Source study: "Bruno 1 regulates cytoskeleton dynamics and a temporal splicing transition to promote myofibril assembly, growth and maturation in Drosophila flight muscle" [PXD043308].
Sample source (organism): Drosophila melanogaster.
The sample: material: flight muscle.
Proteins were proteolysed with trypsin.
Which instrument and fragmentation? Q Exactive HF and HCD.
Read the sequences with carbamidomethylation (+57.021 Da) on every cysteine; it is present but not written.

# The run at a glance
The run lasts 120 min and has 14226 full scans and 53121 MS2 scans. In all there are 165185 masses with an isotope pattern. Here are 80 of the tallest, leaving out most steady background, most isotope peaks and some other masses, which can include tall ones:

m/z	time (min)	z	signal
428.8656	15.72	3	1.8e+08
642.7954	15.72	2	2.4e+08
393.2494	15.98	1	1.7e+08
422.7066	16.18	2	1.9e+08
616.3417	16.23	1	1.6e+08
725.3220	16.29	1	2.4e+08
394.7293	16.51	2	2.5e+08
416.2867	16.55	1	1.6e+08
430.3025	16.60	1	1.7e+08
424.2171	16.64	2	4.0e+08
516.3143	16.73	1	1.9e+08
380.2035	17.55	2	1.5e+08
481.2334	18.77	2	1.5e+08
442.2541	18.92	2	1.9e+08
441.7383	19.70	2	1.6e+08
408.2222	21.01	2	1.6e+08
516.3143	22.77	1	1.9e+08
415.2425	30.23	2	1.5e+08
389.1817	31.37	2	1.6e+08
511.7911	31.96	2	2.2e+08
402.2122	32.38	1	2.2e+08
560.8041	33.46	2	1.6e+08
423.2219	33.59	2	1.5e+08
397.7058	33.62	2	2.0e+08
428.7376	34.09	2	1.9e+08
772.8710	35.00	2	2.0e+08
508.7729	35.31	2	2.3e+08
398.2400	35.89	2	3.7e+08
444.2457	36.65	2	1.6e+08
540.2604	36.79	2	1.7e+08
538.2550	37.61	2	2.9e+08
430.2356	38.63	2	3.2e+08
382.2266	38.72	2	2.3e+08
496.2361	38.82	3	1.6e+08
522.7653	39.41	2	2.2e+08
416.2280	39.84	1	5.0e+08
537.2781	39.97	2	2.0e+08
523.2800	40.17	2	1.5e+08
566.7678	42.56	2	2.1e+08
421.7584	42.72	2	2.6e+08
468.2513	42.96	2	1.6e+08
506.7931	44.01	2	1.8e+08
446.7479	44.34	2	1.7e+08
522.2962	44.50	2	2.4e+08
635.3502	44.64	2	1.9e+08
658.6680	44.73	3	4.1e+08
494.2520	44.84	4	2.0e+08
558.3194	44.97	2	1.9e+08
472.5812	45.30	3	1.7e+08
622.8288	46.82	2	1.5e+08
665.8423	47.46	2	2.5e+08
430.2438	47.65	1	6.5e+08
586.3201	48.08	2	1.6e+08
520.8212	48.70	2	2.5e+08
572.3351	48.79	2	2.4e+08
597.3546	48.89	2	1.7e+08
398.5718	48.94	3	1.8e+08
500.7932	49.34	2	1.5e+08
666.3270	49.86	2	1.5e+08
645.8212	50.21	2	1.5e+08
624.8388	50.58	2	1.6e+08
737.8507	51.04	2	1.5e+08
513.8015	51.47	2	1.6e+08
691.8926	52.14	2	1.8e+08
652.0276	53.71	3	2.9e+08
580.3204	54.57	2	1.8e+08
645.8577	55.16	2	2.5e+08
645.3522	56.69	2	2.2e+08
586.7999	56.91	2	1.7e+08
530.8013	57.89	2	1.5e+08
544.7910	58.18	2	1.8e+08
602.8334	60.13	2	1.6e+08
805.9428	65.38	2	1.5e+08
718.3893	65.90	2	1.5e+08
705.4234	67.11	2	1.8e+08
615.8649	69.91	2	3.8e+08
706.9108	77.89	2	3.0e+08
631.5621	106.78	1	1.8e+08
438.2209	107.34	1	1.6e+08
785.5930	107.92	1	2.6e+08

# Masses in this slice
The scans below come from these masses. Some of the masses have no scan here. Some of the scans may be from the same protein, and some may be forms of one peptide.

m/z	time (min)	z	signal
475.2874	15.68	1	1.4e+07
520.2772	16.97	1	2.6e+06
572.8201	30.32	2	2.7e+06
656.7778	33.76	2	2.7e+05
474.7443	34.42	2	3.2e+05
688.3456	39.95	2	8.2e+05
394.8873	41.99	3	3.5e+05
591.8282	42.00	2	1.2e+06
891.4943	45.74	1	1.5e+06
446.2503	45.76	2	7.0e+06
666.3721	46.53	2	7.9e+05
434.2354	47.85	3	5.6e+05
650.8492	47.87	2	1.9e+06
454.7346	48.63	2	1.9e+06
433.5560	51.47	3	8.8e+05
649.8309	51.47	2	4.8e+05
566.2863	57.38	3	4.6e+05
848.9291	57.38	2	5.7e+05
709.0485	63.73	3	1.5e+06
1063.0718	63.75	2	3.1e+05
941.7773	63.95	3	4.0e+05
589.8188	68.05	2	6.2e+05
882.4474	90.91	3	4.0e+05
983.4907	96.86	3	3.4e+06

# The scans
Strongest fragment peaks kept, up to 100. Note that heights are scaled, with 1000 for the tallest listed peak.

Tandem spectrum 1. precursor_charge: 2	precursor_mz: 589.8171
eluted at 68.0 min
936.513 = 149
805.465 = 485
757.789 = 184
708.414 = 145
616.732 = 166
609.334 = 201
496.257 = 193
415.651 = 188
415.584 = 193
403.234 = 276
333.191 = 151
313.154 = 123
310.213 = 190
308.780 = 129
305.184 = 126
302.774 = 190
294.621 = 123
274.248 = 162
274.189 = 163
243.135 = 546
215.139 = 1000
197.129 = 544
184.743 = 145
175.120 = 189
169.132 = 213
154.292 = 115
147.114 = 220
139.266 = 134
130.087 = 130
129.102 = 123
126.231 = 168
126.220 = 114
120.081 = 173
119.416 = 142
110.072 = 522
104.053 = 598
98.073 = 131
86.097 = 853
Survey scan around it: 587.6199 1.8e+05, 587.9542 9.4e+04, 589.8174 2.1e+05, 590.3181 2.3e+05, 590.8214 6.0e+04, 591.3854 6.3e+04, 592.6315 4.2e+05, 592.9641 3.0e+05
Ion assignments: 86.097 immonium L/I; 104.053 immonium M; 129.102 y1-H2O; 130.087 y1-NH3; 147.114 y1; 169.132 internal PV-CO; 197.129 internal PV; 215.139 a2; 243.135 b2; 310.213 internal PVL; 333.191 y2; 403.234 y6²⁺; 496.257 y3; 609.334 y4; 708.414 y5; 805.465 y6; 936.513 y7
Peptide: ELMPVLYWK
Conf.: 99%
Protein: Sulfide:quinone oxidoreductase, mitochondrial (Sqor, Q9VZF6)

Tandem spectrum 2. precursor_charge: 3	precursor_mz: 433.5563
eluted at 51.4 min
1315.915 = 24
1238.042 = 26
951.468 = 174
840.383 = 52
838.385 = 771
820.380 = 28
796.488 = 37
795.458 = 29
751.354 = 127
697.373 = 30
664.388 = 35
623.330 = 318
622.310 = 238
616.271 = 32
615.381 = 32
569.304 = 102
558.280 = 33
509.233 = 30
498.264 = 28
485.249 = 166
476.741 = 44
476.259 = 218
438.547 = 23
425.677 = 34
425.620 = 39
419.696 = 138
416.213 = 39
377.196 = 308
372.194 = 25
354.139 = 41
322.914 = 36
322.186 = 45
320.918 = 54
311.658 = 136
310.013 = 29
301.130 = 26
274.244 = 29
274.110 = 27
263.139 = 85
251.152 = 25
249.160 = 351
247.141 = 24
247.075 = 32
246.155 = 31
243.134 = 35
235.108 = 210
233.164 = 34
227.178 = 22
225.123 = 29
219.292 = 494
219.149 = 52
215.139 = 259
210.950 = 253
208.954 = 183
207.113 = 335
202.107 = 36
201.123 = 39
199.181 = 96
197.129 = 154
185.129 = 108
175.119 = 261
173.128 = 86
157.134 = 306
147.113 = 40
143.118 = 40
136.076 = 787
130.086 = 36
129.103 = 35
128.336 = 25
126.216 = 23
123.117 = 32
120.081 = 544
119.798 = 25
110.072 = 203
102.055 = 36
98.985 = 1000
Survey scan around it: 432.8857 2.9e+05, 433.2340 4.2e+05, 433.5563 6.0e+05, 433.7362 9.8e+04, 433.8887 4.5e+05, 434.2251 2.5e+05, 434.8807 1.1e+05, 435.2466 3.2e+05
Ion assignments: 102.055 immonium E; 110.072 immonium H; 120.081 immonium F; 136.076 immonium Y; 157.134 a2; 173.128 internal IS-CO; 175.119 y1; 185.129 b2; 201.123 internal IS; 207.113 internal AY-CO; 235.108 internal AY; 301.130 internal HY; 311.658 y4²⁺; 322.186 y2; 354.139 internal SEH; 419.696 y6²⁺; 485.249 y3; 622.310 y4; 751.354 y5; 820.380 y6-H2O; 838.385 y6; 951.468 y7
Peptide: IAYISEHYFR
Conf.: 99%
Protein: Sulfide:quinone oxidoreductase, mitochondrial (Sqor, Q9VZF6)

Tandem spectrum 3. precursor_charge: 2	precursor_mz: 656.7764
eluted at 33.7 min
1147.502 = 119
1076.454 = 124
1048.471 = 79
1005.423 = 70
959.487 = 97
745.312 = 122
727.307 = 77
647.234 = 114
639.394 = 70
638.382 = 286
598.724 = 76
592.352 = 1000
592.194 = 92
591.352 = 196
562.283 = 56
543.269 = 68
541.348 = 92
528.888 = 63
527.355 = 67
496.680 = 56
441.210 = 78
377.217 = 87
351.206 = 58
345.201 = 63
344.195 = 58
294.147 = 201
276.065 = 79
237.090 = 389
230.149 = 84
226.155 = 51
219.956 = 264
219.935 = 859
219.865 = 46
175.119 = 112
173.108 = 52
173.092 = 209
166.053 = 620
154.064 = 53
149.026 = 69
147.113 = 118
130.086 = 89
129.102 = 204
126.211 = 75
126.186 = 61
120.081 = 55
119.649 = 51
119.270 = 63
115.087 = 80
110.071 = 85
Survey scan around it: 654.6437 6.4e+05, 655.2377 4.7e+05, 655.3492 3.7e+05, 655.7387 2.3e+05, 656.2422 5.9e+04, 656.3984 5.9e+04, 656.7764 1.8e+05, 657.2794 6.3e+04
Ion assignments: no ion series assigned
Peptide: none found

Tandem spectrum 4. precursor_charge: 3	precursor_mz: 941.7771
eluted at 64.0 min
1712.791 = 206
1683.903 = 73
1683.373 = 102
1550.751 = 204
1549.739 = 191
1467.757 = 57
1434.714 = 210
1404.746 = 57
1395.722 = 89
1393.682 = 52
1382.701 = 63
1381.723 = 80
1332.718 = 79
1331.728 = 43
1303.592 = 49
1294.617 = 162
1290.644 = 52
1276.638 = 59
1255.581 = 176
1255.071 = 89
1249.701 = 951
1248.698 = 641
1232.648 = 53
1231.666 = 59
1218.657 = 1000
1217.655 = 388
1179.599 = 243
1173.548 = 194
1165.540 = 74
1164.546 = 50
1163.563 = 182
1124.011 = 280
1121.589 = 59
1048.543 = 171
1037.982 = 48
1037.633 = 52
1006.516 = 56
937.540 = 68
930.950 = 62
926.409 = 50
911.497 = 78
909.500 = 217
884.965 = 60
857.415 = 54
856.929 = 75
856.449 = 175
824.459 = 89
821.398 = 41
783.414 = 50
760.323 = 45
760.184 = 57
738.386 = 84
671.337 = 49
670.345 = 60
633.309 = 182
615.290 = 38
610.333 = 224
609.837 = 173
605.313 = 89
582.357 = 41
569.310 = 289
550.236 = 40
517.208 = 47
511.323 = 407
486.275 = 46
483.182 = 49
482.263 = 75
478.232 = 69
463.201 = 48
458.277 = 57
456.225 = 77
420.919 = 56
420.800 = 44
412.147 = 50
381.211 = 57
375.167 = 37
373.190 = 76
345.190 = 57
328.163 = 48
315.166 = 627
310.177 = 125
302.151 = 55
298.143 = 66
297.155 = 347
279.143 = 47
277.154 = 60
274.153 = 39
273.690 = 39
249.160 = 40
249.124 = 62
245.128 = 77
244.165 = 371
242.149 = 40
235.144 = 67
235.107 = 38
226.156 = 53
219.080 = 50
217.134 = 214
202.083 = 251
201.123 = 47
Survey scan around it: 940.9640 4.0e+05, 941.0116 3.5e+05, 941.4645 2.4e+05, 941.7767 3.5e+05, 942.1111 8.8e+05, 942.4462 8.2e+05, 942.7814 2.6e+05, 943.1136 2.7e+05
Ion assignments: 202.083 b2; 297.155 b3-H2O; 298.143 b3-NH3; 310.177 y2; 315.166 b3; 381.211 y3; 478.232 b4; 482.263 y4; 670.345 y6; 783.414 y7; 911.497 y8; 1037.982 y18²⁺; 1048.543 y9; 1124.011 y20²⁺; 1163.563 y10; 1164.546 y21-H2O²⁺; 1173.548 y21²⁺; 1255.071 y22²⁺; 1255.581 y22²⁺+i; 1276.638 y11; 1434.714 y13; 1549.739 y14; 1550.751 y14+i; 1712.791 y15
Peptide: NSIYVGDNTFYDSALDHQLSTTAYK
Conf.: 99%
Protein: RE12073p (Trabd, Q9VG01)

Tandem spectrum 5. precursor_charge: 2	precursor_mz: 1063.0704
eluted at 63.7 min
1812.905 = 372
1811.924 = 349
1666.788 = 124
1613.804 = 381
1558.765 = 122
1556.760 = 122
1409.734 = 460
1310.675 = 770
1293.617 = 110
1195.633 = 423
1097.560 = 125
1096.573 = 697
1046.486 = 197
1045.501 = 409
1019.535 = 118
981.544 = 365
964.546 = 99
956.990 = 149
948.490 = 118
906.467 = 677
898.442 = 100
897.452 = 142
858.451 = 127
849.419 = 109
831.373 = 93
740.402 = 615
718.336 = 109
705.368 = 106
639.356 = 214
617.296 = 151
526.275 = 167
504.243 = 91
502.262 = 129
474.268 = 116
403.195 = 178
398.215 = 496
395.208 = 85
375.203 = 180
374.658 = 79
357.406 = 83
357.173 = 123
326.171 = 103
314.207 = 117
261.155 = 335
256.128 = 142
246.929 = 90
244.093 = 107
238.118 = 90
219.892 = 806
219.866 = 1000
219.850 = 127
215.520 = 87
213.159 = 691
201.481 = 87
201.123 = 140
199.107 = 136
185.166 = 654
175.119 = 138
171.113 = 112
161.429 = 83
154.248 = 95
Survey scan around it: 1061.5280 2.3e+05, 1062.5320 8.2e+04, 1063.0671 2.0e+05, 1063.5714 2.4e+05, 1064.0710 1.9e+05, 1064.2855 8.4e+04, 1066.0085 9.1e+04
Ion assignments: 171.113 internal TP-CO; 185.166 a2; 199.107 internal TP; 201.123 internal VT; 213.159 b2; 238.118 internal PTG-H2O; 244.093 internal DQ; 256.128 internal PTG; 261.155 y2; 314.207 b3; 357.173 internal DQL; 398.215 y3; 403.195 internal PTGF; 502.262 internal PTGFV; 526.275 y4; 617.296 internal PTGFVD; 639.356 y5; 705.368 y12²⁺; 740.402 y6; 849.419 y15-NH3²⁺; 897.452 y16-H2O²⁺; 906.467 y16²⁺; 956.990 y17²⁺; 981.544 y8; 1096.573 y9; 1195.633 y10; 1310.675 y11; 1409.734 y12; 1811.924 y16
Peptide: LVTPTGFVDVDQLTLQHNK
Conf.: 99%
Protein: Sulfide:quinone oxidoreductase, mitochondrial (Sqor, Q9VZF6)

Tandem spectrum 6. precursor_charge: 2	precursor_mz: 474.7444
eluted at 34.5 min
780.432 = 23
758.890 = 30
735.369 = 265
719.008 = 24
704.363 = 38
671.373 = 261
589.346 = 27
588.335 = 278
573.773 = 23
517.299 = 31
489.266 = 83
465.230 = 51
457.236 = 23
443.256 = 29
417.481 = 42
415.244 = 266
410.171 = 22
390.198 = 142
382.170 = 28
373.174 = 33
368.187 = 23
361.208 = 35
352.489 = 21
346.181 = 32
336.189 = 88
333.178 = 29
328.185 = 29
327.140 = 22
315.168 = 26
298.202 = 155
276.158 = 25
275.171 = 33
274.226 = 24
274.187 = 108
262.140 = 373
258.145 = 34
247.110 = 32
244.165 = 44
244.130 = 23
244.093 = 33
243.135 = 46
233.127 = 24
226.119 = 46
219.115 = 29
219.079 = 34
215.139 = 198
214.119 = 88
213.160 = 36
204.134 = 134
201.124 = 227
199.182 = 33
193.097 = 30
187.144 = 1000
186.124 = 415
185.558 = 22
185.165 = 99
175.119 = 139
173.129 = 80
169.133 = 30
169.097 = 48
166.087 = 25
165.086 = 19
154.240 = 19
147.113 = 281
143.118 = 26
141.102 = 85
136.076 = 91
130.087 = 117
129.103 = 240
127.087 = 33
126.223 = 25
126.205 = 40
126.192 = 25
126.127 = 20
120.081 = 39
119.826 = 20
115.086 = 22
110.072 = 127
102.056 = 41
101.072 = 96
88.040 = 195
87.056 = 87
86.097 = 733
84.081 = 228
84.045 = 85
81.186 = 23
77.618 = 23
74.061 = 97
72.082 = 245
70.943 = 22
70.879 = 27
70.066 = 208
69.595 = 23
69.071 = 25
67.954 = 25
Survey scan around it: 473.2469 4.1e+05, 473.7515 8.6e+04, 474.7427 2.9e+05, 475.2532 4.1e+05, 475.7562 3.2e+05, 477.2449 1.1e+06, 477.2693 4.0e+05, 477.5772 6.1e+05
Ion assignments: 72.082 immonium V; 84.045 immonium E-H2O; 84.081 immonium K-NH3; 86.097 immonium L/I; 87.056 a1; 102.056 immonium E; 129.103 y1-H2O; 130.087 y1-NH3; 147.113 y1; 186.124 a2; 204.134 y2; 214.119 b2; 315.168 y3-H2O; 333.178 y3; 336.189 y7-CH4SO²⁺; 368.187 y7²⁺; 517.299 y5; 588.335 y6; 671.373 y7-CH4SO; 735.369 y7
Peptide: NVM[Oxidation]AAIEGK
Conf.: 99%
Protein: Sulfide:quinone oxidoreductase, mitochondrial (Sqor, Q9VZF6)

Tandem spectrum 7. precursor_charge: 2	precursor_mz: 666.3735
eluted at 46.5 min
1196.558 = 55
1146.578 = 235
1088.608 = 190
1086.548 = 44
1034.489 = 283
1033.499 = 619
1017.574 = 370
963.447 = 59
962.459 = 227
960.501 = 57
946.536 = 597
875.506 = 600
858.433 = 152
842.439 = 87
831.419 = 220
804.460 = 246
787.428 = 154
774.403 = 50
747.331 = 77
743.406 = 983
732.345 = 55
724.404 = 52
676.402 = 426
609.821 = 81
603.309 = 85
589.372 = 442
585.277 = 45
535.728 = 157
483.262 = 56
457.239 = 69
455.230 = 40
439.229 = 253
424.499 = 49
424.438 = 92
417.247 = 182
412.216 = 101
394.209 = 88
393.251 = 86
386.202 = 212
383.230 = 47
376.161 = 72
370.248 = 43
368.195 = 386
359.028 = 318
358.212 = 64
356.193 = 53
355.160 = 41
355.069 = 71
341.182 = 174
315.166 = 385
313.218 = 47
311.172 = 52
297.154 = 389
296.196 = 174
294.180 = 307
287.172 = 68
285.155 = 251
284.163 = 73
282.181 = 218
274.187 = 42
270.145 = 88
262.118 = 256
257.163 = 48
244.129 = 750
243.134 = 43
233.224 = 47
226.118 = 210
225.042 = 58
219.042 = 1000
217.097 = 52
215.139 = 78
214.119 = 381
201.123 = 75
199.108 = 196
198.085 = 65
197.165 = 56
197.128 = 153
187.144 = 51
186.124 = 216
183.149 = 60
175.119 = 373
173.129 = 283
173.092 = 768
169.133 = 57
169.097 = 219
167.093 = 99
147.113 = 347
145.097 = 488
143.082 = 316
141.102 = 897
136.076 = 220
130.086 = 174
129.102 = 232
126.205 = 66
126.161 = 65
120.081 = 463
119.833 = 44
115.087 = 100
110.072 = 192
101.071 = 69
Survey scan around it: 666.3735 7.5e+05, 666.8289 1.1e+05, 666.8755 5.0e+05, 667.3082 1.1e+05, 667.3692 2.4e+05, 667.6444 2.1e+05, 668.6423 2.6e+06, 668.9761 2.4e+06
Ion assignments: 101.071 immonium Q; 115.087 internal AA-CO; 120.081 immonium F; 129.102 y1-H2O; 130.086 y1-NH3; 143.082 internal AA; 145.097 a2; 147.113 y1; 169.133 internal PV-CO; 173.092 b2; 197.128 internal PV; 214.119 internal AAA; 226.118 b3-H2O; 244.129 b3; 284.163 internal SPV; 285.155 internal AAAA; 287.172 a4; 294.180 y2; 296.196 internal PVV; 297.154 b4-H2O; 315.166 b4; 368.195 b5-H2O; 383.230 internal SPVV; 386.202 b5; 393.251 y3; 412.216 internal QSPV; 439.229 b6-H2O; 457.239 b6; 589.372 y5; 676.402 y6; 787.428 y7-NH3; 804.460 y7; 875.506 y8; 946.536 y9; 1017.574 y10; 1088.608 y11
Peptide: TAAAAAAQSPVVFK
Conf.: 90%
Protein: Sulfide:quinone oxidoreductase, mitochondrial (Sqor, Q9VZF6)

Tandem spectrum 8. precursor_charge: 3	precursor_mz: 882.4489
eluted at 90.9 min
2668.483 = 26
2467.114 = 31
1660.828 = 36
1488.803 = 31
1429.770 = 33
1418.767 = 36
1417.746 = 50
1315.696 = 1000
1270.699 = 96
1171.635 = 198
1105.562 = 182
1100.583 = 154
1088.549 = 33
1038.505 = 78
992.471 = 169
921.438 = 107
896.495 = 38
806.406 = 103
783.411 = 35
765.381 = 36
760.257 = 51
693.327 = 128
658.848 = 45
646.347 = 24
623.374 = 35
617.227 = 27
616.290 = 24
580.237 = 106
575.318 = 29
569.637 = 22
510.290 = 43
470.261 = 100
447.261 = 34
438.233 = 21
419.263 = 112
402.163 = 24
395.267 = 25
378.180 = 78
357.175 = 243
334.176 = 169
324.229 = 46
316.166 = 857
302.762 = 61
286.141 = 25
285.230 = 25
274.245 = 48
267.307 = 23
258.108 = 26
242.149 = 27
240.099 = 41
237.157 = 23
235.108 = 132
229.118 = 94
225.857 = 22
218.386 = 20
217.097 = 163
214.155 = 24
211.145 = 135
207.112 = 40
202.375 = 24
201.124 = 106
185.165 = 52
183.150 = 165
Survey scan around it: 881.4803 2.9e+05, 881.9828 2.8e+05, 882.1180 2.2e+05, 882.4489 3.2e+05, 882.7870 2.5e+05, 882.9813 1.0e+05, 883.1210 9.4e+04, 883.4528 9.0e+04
Ion assignments: 201.124 a2; 229.118 b2; 286.141 internal VDA; 357.175 b3; 470.261 b4; 575.318 y4; 646.347 y5; 783.411 y6; 896.495 y7; 1038.505 y20²⁺; 1100.583 y9; 1171.635 y10; 1270.699 y11; 1417.746 y12; 1488.803 y13; 1660.828 y15
Peptide: VEQLVDATGAGDAFVAGFLHAWLEK as its M+1 isotope
Conf.: 99%
Protein: Adenosine kinase (Adk3, Q7JWW6)

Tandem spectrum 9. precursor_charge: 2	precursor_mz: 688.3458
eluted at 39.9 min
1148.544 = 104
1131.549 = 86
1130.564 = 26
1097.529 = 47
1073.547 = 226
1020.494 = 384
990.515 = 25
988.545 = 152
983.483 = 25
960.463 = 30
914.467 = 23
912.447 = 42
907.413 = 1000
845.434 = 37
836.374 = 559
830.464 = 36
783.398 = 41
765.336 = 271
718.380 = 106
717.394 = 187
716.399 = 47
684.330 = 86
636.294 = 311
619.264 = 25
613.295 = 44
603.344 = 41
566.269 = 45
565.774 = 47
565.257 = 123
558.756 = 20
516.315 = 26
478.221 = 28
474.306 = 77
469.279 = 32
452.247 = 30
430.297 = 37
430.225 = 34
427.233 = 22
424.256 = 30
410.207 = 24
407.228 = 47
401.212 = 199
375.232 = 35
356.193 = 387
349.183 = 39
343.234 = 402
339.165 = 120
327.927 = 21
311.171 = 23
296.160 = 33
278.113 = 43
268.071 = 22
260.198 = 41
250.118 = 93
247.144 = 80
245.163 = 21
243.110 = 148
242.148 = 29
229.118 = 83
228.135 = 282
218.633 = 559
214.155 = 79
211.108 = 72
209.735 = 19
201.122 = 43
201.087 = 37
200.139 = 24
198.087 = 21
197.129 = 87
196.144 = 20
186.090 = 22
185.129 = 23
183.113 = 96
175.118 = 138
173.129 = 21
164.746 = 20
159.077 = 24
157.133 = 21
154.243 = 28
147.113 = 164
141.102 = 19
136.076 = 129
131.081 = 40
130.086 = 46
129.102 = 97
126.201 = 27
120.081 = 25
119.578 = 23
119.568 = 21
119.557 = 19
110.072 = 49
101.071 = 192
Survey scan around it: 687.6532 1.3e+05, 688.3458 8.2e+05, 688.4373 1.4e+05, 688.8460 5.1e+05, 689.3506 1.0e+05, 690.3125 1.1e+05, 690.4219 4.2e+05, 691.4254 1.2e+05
Ion assignments: 101.071 immonium Q; 131.081 internal AS-CO; 157.133 internal LA-CO; 159.077 internal AS; 175.118 y1; 185.129 internal LA; 200.139 a2; 201.087 internal AE; 211.108 b2-NH3; 214.155 internal QL-CO; 228.135 b2; 242.148 internal QL; 243.110 internal NQ; 339.165 b3-NH3; 349.183 y3; 356.193 b3; 427.233 internal NQLA; 452.247 b4-NH3; 469.279 b4; 478.221 y4; 565.257 y5; 565.774 y11-H2O²⁺; 566.269 y11-NH3²⁺; 619.264 y6-NH3; 636.294 y6; 765.336 y7; 836.374 y8; 907.413 y9; 1020.494 y10; 1148.544 y11
Peptide: LNQLAAEASESSR
Conf.: 99%
Protein: Adenosine kinase (Adk3, Q7JWW6)
Looks chimeric with: NYNAEVAPDPER, charge 2, m/z 687.82; its peaks: 278.113 b2; 401.212 y3; 613.295 y5; 684.330 y6; 783.398 y7; 912.447 y8; 983.483 y9

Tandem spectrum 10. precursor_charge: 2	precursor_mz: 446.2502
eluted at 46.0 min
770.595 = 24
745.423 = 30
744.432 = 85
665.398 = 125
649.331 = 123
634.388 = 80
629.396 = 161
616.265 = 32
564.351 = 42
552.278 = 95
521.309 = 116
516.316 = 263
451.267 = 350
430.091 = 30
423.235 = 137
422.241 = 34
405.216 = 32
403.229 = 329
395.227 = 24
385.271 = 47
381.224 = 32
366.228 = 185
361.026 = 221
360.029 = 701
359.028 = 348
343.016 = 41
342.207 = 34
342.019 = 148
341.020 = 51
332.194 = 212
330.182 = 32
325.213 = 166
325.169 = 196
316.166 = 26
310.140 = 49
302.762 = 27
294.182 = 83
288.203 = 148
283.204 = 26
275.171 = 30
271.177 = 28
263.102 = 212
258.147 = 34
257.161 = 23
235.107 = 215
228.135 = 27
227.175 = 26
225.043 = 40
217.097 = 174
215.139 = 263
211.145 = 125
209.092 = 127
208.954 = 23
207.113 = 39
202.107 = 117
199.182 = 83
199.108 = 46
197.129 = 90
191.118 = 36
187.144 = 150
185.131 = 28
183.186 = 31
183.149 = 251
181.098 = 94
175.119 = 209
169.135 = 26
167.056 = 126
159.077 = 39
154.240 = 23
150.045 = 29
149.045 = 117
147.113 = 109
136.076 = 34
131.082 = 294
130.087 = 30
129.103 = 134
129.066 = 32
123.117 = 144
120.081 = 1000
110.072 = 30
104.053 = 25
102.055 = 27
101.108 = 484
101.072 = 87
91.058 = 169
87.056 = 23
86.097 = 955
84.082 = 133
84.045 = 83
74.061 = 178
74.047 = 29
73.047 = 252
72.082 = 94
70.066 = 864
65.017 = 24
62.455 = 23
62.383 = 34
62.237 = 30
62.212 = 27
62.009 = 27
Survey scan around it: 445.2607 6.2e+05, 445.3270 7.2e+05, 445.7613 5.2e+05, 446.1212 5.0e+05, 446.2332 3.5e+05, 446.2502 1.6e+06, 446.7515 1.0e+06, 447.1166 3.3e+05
Ion assignments: 84.045 immonium Q-NH3; 84.082 immonium K-NH3; 86.097 immonium L/I; 101.072 immonium Q; 101.108 immonium K; 120.081 immonium F; 129.103 y1-H2O; 130.087 y1-NH3; 147.113 y1; 235.107 a2; 257.161 y2-H2O; 258.147 y2-NH3; 263.102 b2; 275.171 y2; 332.194 y3; 403.229 y4; 516.316 y5; 629.396 y6; 744.432 y7
Peptide: FDIIAGQK
Conf.: 99%
Protein: Phosphatidylserine decarboxylase proenzyme, mitochondrial (Pisd, Q9VCE0)

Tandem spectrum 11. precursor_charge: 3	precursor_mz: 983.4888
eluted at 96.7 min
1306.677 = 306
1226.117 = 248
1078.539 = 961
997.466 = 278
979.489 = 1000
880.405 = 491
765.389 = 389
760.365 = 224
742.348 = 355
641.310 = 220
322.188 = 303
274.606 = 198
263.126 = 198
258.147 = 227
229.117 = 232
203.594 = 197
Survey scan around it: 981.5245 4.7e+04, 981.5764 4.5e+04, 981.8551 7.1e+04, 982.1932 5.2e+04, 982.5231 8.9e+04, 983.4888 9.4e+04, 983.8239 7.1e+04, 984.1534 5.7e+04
Ion assignments: no ion series assigned
Peptide: unidentified

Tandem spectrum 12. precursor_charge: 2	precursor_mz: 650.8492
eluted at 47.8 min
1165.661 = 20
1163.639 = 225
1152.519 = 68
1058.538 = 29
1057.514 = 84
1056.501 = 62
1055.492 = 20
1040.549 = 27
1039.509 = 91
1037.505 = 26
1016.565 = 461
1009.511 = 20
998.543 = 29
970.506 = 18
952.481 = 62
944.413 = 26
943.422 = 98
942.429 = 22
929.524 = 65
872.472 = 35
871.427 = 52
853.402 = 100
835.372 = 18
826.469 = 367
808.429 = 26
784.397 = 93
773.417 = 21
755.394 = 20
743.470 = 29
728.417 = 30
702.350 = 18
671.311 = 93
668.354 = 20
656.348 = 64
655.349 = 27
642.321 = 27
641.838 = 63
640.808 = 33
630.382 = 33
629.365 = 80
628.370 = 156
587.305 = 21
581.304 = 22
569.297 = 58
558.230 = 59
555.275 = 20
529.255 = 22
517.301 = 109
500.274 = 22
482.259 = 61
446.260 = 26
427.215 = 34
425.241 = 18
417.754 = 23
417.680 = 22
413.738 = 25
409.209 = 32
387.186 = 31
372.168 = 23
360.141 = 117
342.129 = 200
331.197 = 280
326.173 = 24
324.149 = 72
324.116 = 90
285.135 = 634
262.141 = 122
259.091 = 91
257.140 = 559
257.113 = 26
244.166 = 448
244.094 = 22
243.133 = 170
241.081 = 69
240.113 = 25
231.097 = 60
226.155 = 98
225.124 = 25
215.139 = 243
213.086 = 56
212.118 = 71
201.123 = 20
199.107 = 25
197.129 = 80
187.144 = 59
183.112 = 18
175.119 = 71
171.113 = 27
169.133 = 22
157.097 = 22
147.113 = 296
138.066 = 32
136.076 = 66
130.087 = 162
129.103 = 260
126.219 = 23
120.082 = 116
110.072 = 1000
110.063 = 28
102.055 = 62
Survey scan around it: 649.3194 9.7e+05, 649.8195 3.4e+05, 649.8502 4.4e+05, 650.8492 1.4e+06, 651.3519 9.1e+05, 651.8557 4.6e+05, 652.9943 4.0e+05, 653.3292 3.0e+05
Ion assignments: 102.055 immonium E; 110.072 immonium H; 120.082 immonium F; 129.103 y1-H2O; 130.087 y1-NH3; 147.113 y1; 183.112 internal LS-H2O; 201.123 internal LS; 215.139 internal EL-CO; 225.124 internal EL-H2O; 226.155 y2-H2O; 243.133 internal EL; 244.166 y2; 257.140 a2; 285.135 b2; 331.197 y3; 372.168 b3; 387.186 internal SGEL; 427.215 b8-H2O²⁺; 500.274 y5-NH3; 517.301 y5; 558.230 b5; 630.382 y6; 641.838 precursor-H2O²⁺; 671.311 b6; 743.470 y7; 784.397 b7; 871.427 b8; 929.524 y9; 952.481 b9-H2O; 970.506 b9; 998.543 y10-H2O; 1016.565 y10; 1039.509 b10-H2O; 1057.514 b10; 1163.639 y11
Peptide: HFSGELLSVSPK
Conf.: 99%
Protein: Phosphatidylserine decarboxylase proenzyme, mitochondrial (Pisd, Q9VCE0)

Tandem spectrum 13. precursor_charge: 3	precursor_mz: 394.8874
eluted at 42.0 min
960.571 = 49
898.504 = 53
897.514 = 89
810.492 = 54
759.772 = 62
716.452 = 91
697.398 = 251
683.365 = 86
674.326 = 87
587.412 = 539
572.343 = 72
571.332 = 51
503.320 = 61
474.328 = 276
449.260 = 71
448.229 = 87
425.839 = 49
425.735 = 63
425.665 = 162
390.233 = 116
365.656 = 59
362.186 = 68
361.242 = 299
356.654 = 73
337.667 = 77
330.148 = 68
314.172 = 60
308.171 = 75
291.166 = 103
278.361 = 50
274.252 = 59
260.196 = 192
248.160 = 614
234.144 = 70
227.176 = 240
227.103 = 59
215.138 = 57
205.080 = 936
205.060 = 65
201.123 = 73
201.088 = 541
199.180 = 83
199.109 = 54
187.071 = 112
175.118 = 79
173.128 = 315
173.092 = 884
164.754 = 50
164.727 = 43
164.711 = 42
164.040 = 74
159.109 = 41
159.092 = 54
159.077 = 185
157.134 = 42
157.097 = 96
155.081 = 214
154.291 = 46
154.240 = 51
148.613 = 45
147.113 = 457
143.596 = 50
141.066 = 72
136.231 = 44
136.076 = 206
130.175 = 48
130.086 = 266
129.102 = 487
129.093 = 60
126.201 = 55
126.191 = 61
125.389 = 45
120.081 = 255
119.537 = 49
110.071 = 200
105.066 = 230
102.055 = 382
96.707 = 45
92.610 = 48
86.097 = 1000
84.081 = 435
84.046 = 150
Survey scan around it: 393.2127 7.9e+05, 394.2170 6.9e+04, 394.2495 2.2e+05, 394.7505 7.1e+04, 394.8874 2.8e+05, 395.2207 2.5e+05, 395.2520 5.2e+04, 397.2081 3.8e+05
Ion assignments: 84.046 immonium E-H2O; 84.081 immonium K-NH3; 86.097 immonium L/I; 102.055 immonium E; 110.071 immonium H; 129.102 a2; 130.086 y1-NH3; 147.113 y1; 157.097 b2; 234.144 y2; 291.166 y3; 308.171 internal LGH; 390.233 y4; 449.260 y9²⁺; 503.320 y5; 697.398 y7; 897.514 y9
Peptide: VGESLGHIVGSK
Conf.: 99%
Protein: Phosphatidylserine decarboxylase proenzyme, mitochondrial (Pisd, Q9VCE0)

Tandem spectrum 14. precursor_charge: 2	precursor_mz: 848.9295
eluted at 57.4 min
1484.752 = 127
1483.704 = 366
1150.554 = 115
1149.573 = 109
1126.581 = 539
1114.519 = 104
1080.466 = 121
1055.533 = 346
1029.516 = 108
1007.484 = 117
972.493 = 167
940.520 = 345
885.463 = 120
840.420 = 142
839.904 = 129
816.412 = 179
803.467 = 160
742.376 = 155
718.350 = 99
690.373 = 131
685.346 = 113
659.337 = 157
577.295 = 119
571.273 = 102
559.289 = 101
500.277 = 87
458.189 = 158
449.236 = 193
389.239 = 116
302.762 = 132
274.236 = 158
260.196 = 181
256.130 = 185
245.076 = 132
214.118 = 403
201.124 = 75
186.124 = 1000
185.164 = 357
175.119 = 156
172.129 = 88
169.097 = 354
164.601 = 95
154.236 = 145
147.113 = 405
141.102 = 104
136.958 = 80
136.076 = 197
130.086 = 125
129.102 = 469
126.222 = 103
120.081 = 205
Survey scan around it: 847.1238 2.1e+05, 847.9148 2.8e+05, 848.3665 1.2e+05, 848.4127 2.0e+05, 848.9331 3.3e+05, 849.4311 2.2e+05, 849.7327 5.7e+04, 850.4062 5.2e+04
Ion assignments: 129.102 y1-H2O; 130.086 y1-NH3; 147.113 y1; 186.124 a2; 214.118 b2; 245.076 internal DE; 449.236 y5; 458.189 b4; 559.289 y6-H2O; 571.273 b5; 577.295 y6; 659.337 b12-H2O²⁺; 690.373 y7; 742.376 y14²⁺; 803.467 y8; 840.420 precursor-NH3²⁺; 940.520 y9; 1007.484 b9; 1055.533 y10; 1126.581 y11
Peptide: NVDELADHLLQSGGTK
Conf.: 99%
Protein: Adenosine kinase (Adk3, Q7JWW6)

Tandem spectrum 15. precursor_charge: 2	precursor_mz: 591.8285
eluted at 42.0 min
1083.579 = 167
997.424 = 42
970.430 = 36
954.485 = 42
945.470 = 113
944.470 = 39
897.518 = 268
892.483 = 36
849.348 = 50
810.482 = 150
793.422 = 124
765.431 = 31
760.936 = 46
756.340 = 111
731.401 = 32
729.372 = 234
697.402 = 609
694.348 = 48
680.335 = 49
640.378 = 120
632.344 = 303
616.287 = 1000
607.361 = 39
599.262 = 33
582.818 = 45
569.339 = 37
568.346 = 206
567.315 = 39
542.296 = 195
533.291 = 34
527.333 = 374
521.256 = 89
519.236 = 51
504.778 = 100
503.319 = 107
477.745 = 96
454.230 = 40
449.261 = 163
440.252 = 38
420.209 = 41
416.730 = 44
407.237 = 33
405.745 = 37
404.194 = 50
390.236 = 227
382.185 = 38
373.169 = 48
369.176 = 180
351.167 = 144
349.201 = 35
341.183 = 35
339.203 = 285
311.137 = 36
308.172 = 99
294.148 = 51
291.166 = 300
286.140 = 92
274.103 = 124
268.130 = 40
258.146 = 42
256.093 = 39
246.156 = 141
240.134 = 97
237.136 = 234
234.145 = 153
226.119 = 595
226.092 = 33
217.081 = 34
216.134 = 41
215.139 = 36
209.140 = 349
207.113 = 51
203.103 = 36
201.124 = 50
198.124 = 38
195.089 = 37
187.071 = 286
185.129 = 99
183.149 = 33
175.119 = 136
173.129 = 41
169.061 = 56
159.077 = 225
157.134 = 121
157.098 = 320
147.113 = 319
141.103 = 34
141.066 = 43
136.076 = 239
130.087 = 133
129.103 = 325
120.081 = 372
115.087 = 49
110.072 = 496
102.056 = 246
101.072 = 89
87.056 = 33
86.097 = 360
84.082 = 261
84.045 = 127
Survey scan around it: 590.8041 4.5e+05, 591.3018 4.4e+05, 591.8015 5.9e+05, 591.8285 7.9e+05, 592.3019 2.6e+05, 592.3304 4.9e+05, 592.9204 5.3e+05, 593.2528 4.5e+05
The same neutral mass as scan 13, in a different charge state and at about the same time. The peaks in common include scan 13's y1, y2, y3, y4, y5, y7, y9 and y9²⁺.
Ion assignments: 84.045 immonium E-H2O; 84.082 immonium K-NH3; 86.097 immonium L/I; 102.056 immonium E; 110.072 immonium H; 129.103 a2; 130.087 y1-NH3; 147.113 y1; 157.098 b2; 216.134 y2-H2O; 234.145 y2; 256.093 internal GES-H2O; 258.146 a3; 268.130 b3-H2O; 274.103 internal GES; 286.140 b3; 291.166 y3; 308.172 internal LGH; 349.201 y7²⁺; 373.169 b4; 390.236 y4; 405.745 y8²⁺; 407.237 internal GHIV; 440.252 y9-H2O²⁺; 449.261 y9²⁺; 503.319 y5; 504.778 y10-H2O²⁺; 533.291 y11-H2O²⁺; 542.296 y11²⁺; 582.818 precursor-H2O²⁺; 640.378 y6; 680.335 b7; 697.402 y7; 793.422 b8; 810.482 y8; 892.483 b9; 897.518 y9; 1083.579 y11
Peptide: VGESLGHIVGSK
Conf.: 99%
Protein: Phosphatidylserine decarboxylase proenzyme, mitochondrial (Pisd, Q9VCE0)

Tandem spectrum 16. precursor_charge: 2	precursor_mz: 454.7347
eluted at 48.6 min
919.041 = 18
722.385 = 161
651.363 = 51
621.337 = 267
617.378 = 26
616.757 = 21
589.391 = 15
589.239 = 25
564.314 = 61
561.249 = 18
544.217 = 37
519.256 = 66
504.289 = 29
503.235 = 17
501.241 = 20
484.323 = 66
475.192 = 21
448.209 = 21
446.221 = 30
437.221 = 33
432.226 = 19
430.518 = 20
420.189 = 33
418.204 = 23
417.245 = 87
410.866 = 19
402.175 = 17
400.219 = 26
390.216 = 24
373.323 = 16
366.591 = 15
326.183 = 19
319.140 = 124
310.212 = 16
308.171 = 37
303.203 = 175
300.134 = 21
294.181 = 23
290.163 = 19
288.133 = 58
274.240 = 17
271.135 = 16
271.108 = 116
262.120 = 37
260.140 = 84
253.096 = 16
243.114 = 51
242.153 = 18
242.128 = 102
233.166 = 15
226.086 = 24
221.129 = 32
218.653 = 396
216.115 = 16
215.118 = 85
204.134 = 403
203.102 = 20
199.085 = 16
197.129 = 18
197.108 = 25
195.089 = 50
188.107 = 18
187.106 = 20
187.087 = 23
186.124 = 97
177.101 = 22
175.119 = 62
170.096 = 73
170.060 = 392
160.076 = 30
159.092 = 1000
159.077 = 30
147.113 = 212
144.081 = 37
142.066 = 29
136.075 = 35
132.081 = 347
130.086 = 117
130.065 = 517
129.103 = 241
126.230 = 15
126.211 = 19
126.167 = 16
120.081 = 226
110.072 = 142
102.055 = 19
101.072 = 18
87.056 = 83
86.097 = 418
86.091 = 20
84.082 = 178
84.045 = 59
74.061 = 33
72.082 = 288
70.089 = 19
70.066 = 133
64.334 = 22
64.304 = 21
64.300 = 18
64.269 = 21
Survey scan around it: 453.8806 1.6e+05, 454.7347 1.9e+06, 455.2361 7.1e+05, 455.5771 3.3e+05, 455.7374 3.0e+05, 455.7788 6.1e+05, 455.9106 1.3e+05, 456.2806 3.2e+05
Ion assignments: 72.082 immonium V; 74.061 immonium T; 84.082 immonium K-NH3; 87.056 immonium N; 120.081 immonium F; 129.103 y1-H2O; 130.086 y1-NH3; 147.113 y1; 159.092 immonium W; 186.124 y2-H2O; 187.106 y2-NH3; 204.134 y2; 260.140 a2; 288.133 b2; 303.203 y3; 319.140 internal GFN; 400.219 y4-NH3; 417.245 y4; 420.189 internal TGFN; 446.221 precursor-NH3²⁺; 564.314 y5; 589.239 b5-NH3; 621.337 y6; 722.385 y7
Peptide: WTGFNVGK
Conf.: 99%
Protein: Phosphatidylserine decarboxylase proenzyme, mitochondrial (Pisd, Q9VCE0)

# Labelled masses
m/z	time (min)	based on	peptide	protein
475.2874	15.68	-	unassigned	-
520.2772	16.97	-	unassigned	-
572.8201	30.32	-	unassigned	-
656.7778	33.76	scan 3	unassigned	-
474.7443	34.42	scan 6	NVM[Oxidation]AAIEGK	Sqor
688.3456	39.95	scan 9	LNQLAAEASESSR	Adk3
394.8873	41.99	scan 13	VGESLGHIVGSK	Pisd
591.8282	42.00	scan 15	VGESLGHIVGSK	Pisd
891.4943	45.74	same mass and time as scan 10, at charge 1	FDIIAGQK	Pisd
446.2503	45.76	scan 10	FDIIAGQK	Pisd
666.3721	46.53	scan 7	TAAAAAAQSPVVFK	Sqor
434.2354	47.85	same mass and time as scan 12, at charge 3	HFSGELLSVSPK	Pisd
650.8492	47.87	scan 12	HFSGELLSVSPK	Pisd
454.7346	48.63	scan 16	WTGFNVGK	Pisd
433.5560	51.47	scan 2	IAYISEHYFR	Sqor
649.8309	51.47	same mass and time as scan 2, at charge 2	IAYISEHYFR	Sqor
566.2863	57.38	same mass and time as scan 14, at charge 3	NVDELADHLLQSGGTK	Adk3
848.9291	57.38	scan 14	NVDELADHLLQSGGTK	Adk3
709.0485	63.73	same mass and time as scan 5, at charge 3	LVTPTGFVDVDQLTLQHNK	Sqor
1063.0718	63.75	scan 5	LVTPTGFVDVDQLTLQHNK	Sqor
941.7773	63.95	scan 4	NSIYVGDNTFYDSALDHQLSTTAYK	Trabd
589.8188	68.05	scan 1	ELMPVLYWK	Sqor
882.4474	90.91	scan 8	VEQLVDATGAGDAFVAGFLHAWLEK as its M+1 isotope	Adk3
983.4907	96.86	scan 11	unassigned	-

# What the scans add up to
- Scans 1, 2, 5, 6 and 7: 5 peptides of Sulfide:quinone oxidoreductase, mitochondrial (Sqor, Q9VZF6). These scans cover residues 210-219, 312-330, 348-370 and 423-431 of its 457 residues.
- Scans 8, 9 and 14: 3 peptides of Adenosine kinase (Adk3, Q7JWW6). These scans cover residues 69-81, 264-279 and 316-340 of its 366 residues.
- Scans 10, 12, 13, 15 and 16: 4 peptides of Phosphatidylserine decarboxylase proenzyme, mitochondrial (Pisd, Q9VCE0). These scans cover residues 305-316, 368-375, 426-433 and 436-447 of its 447 residues.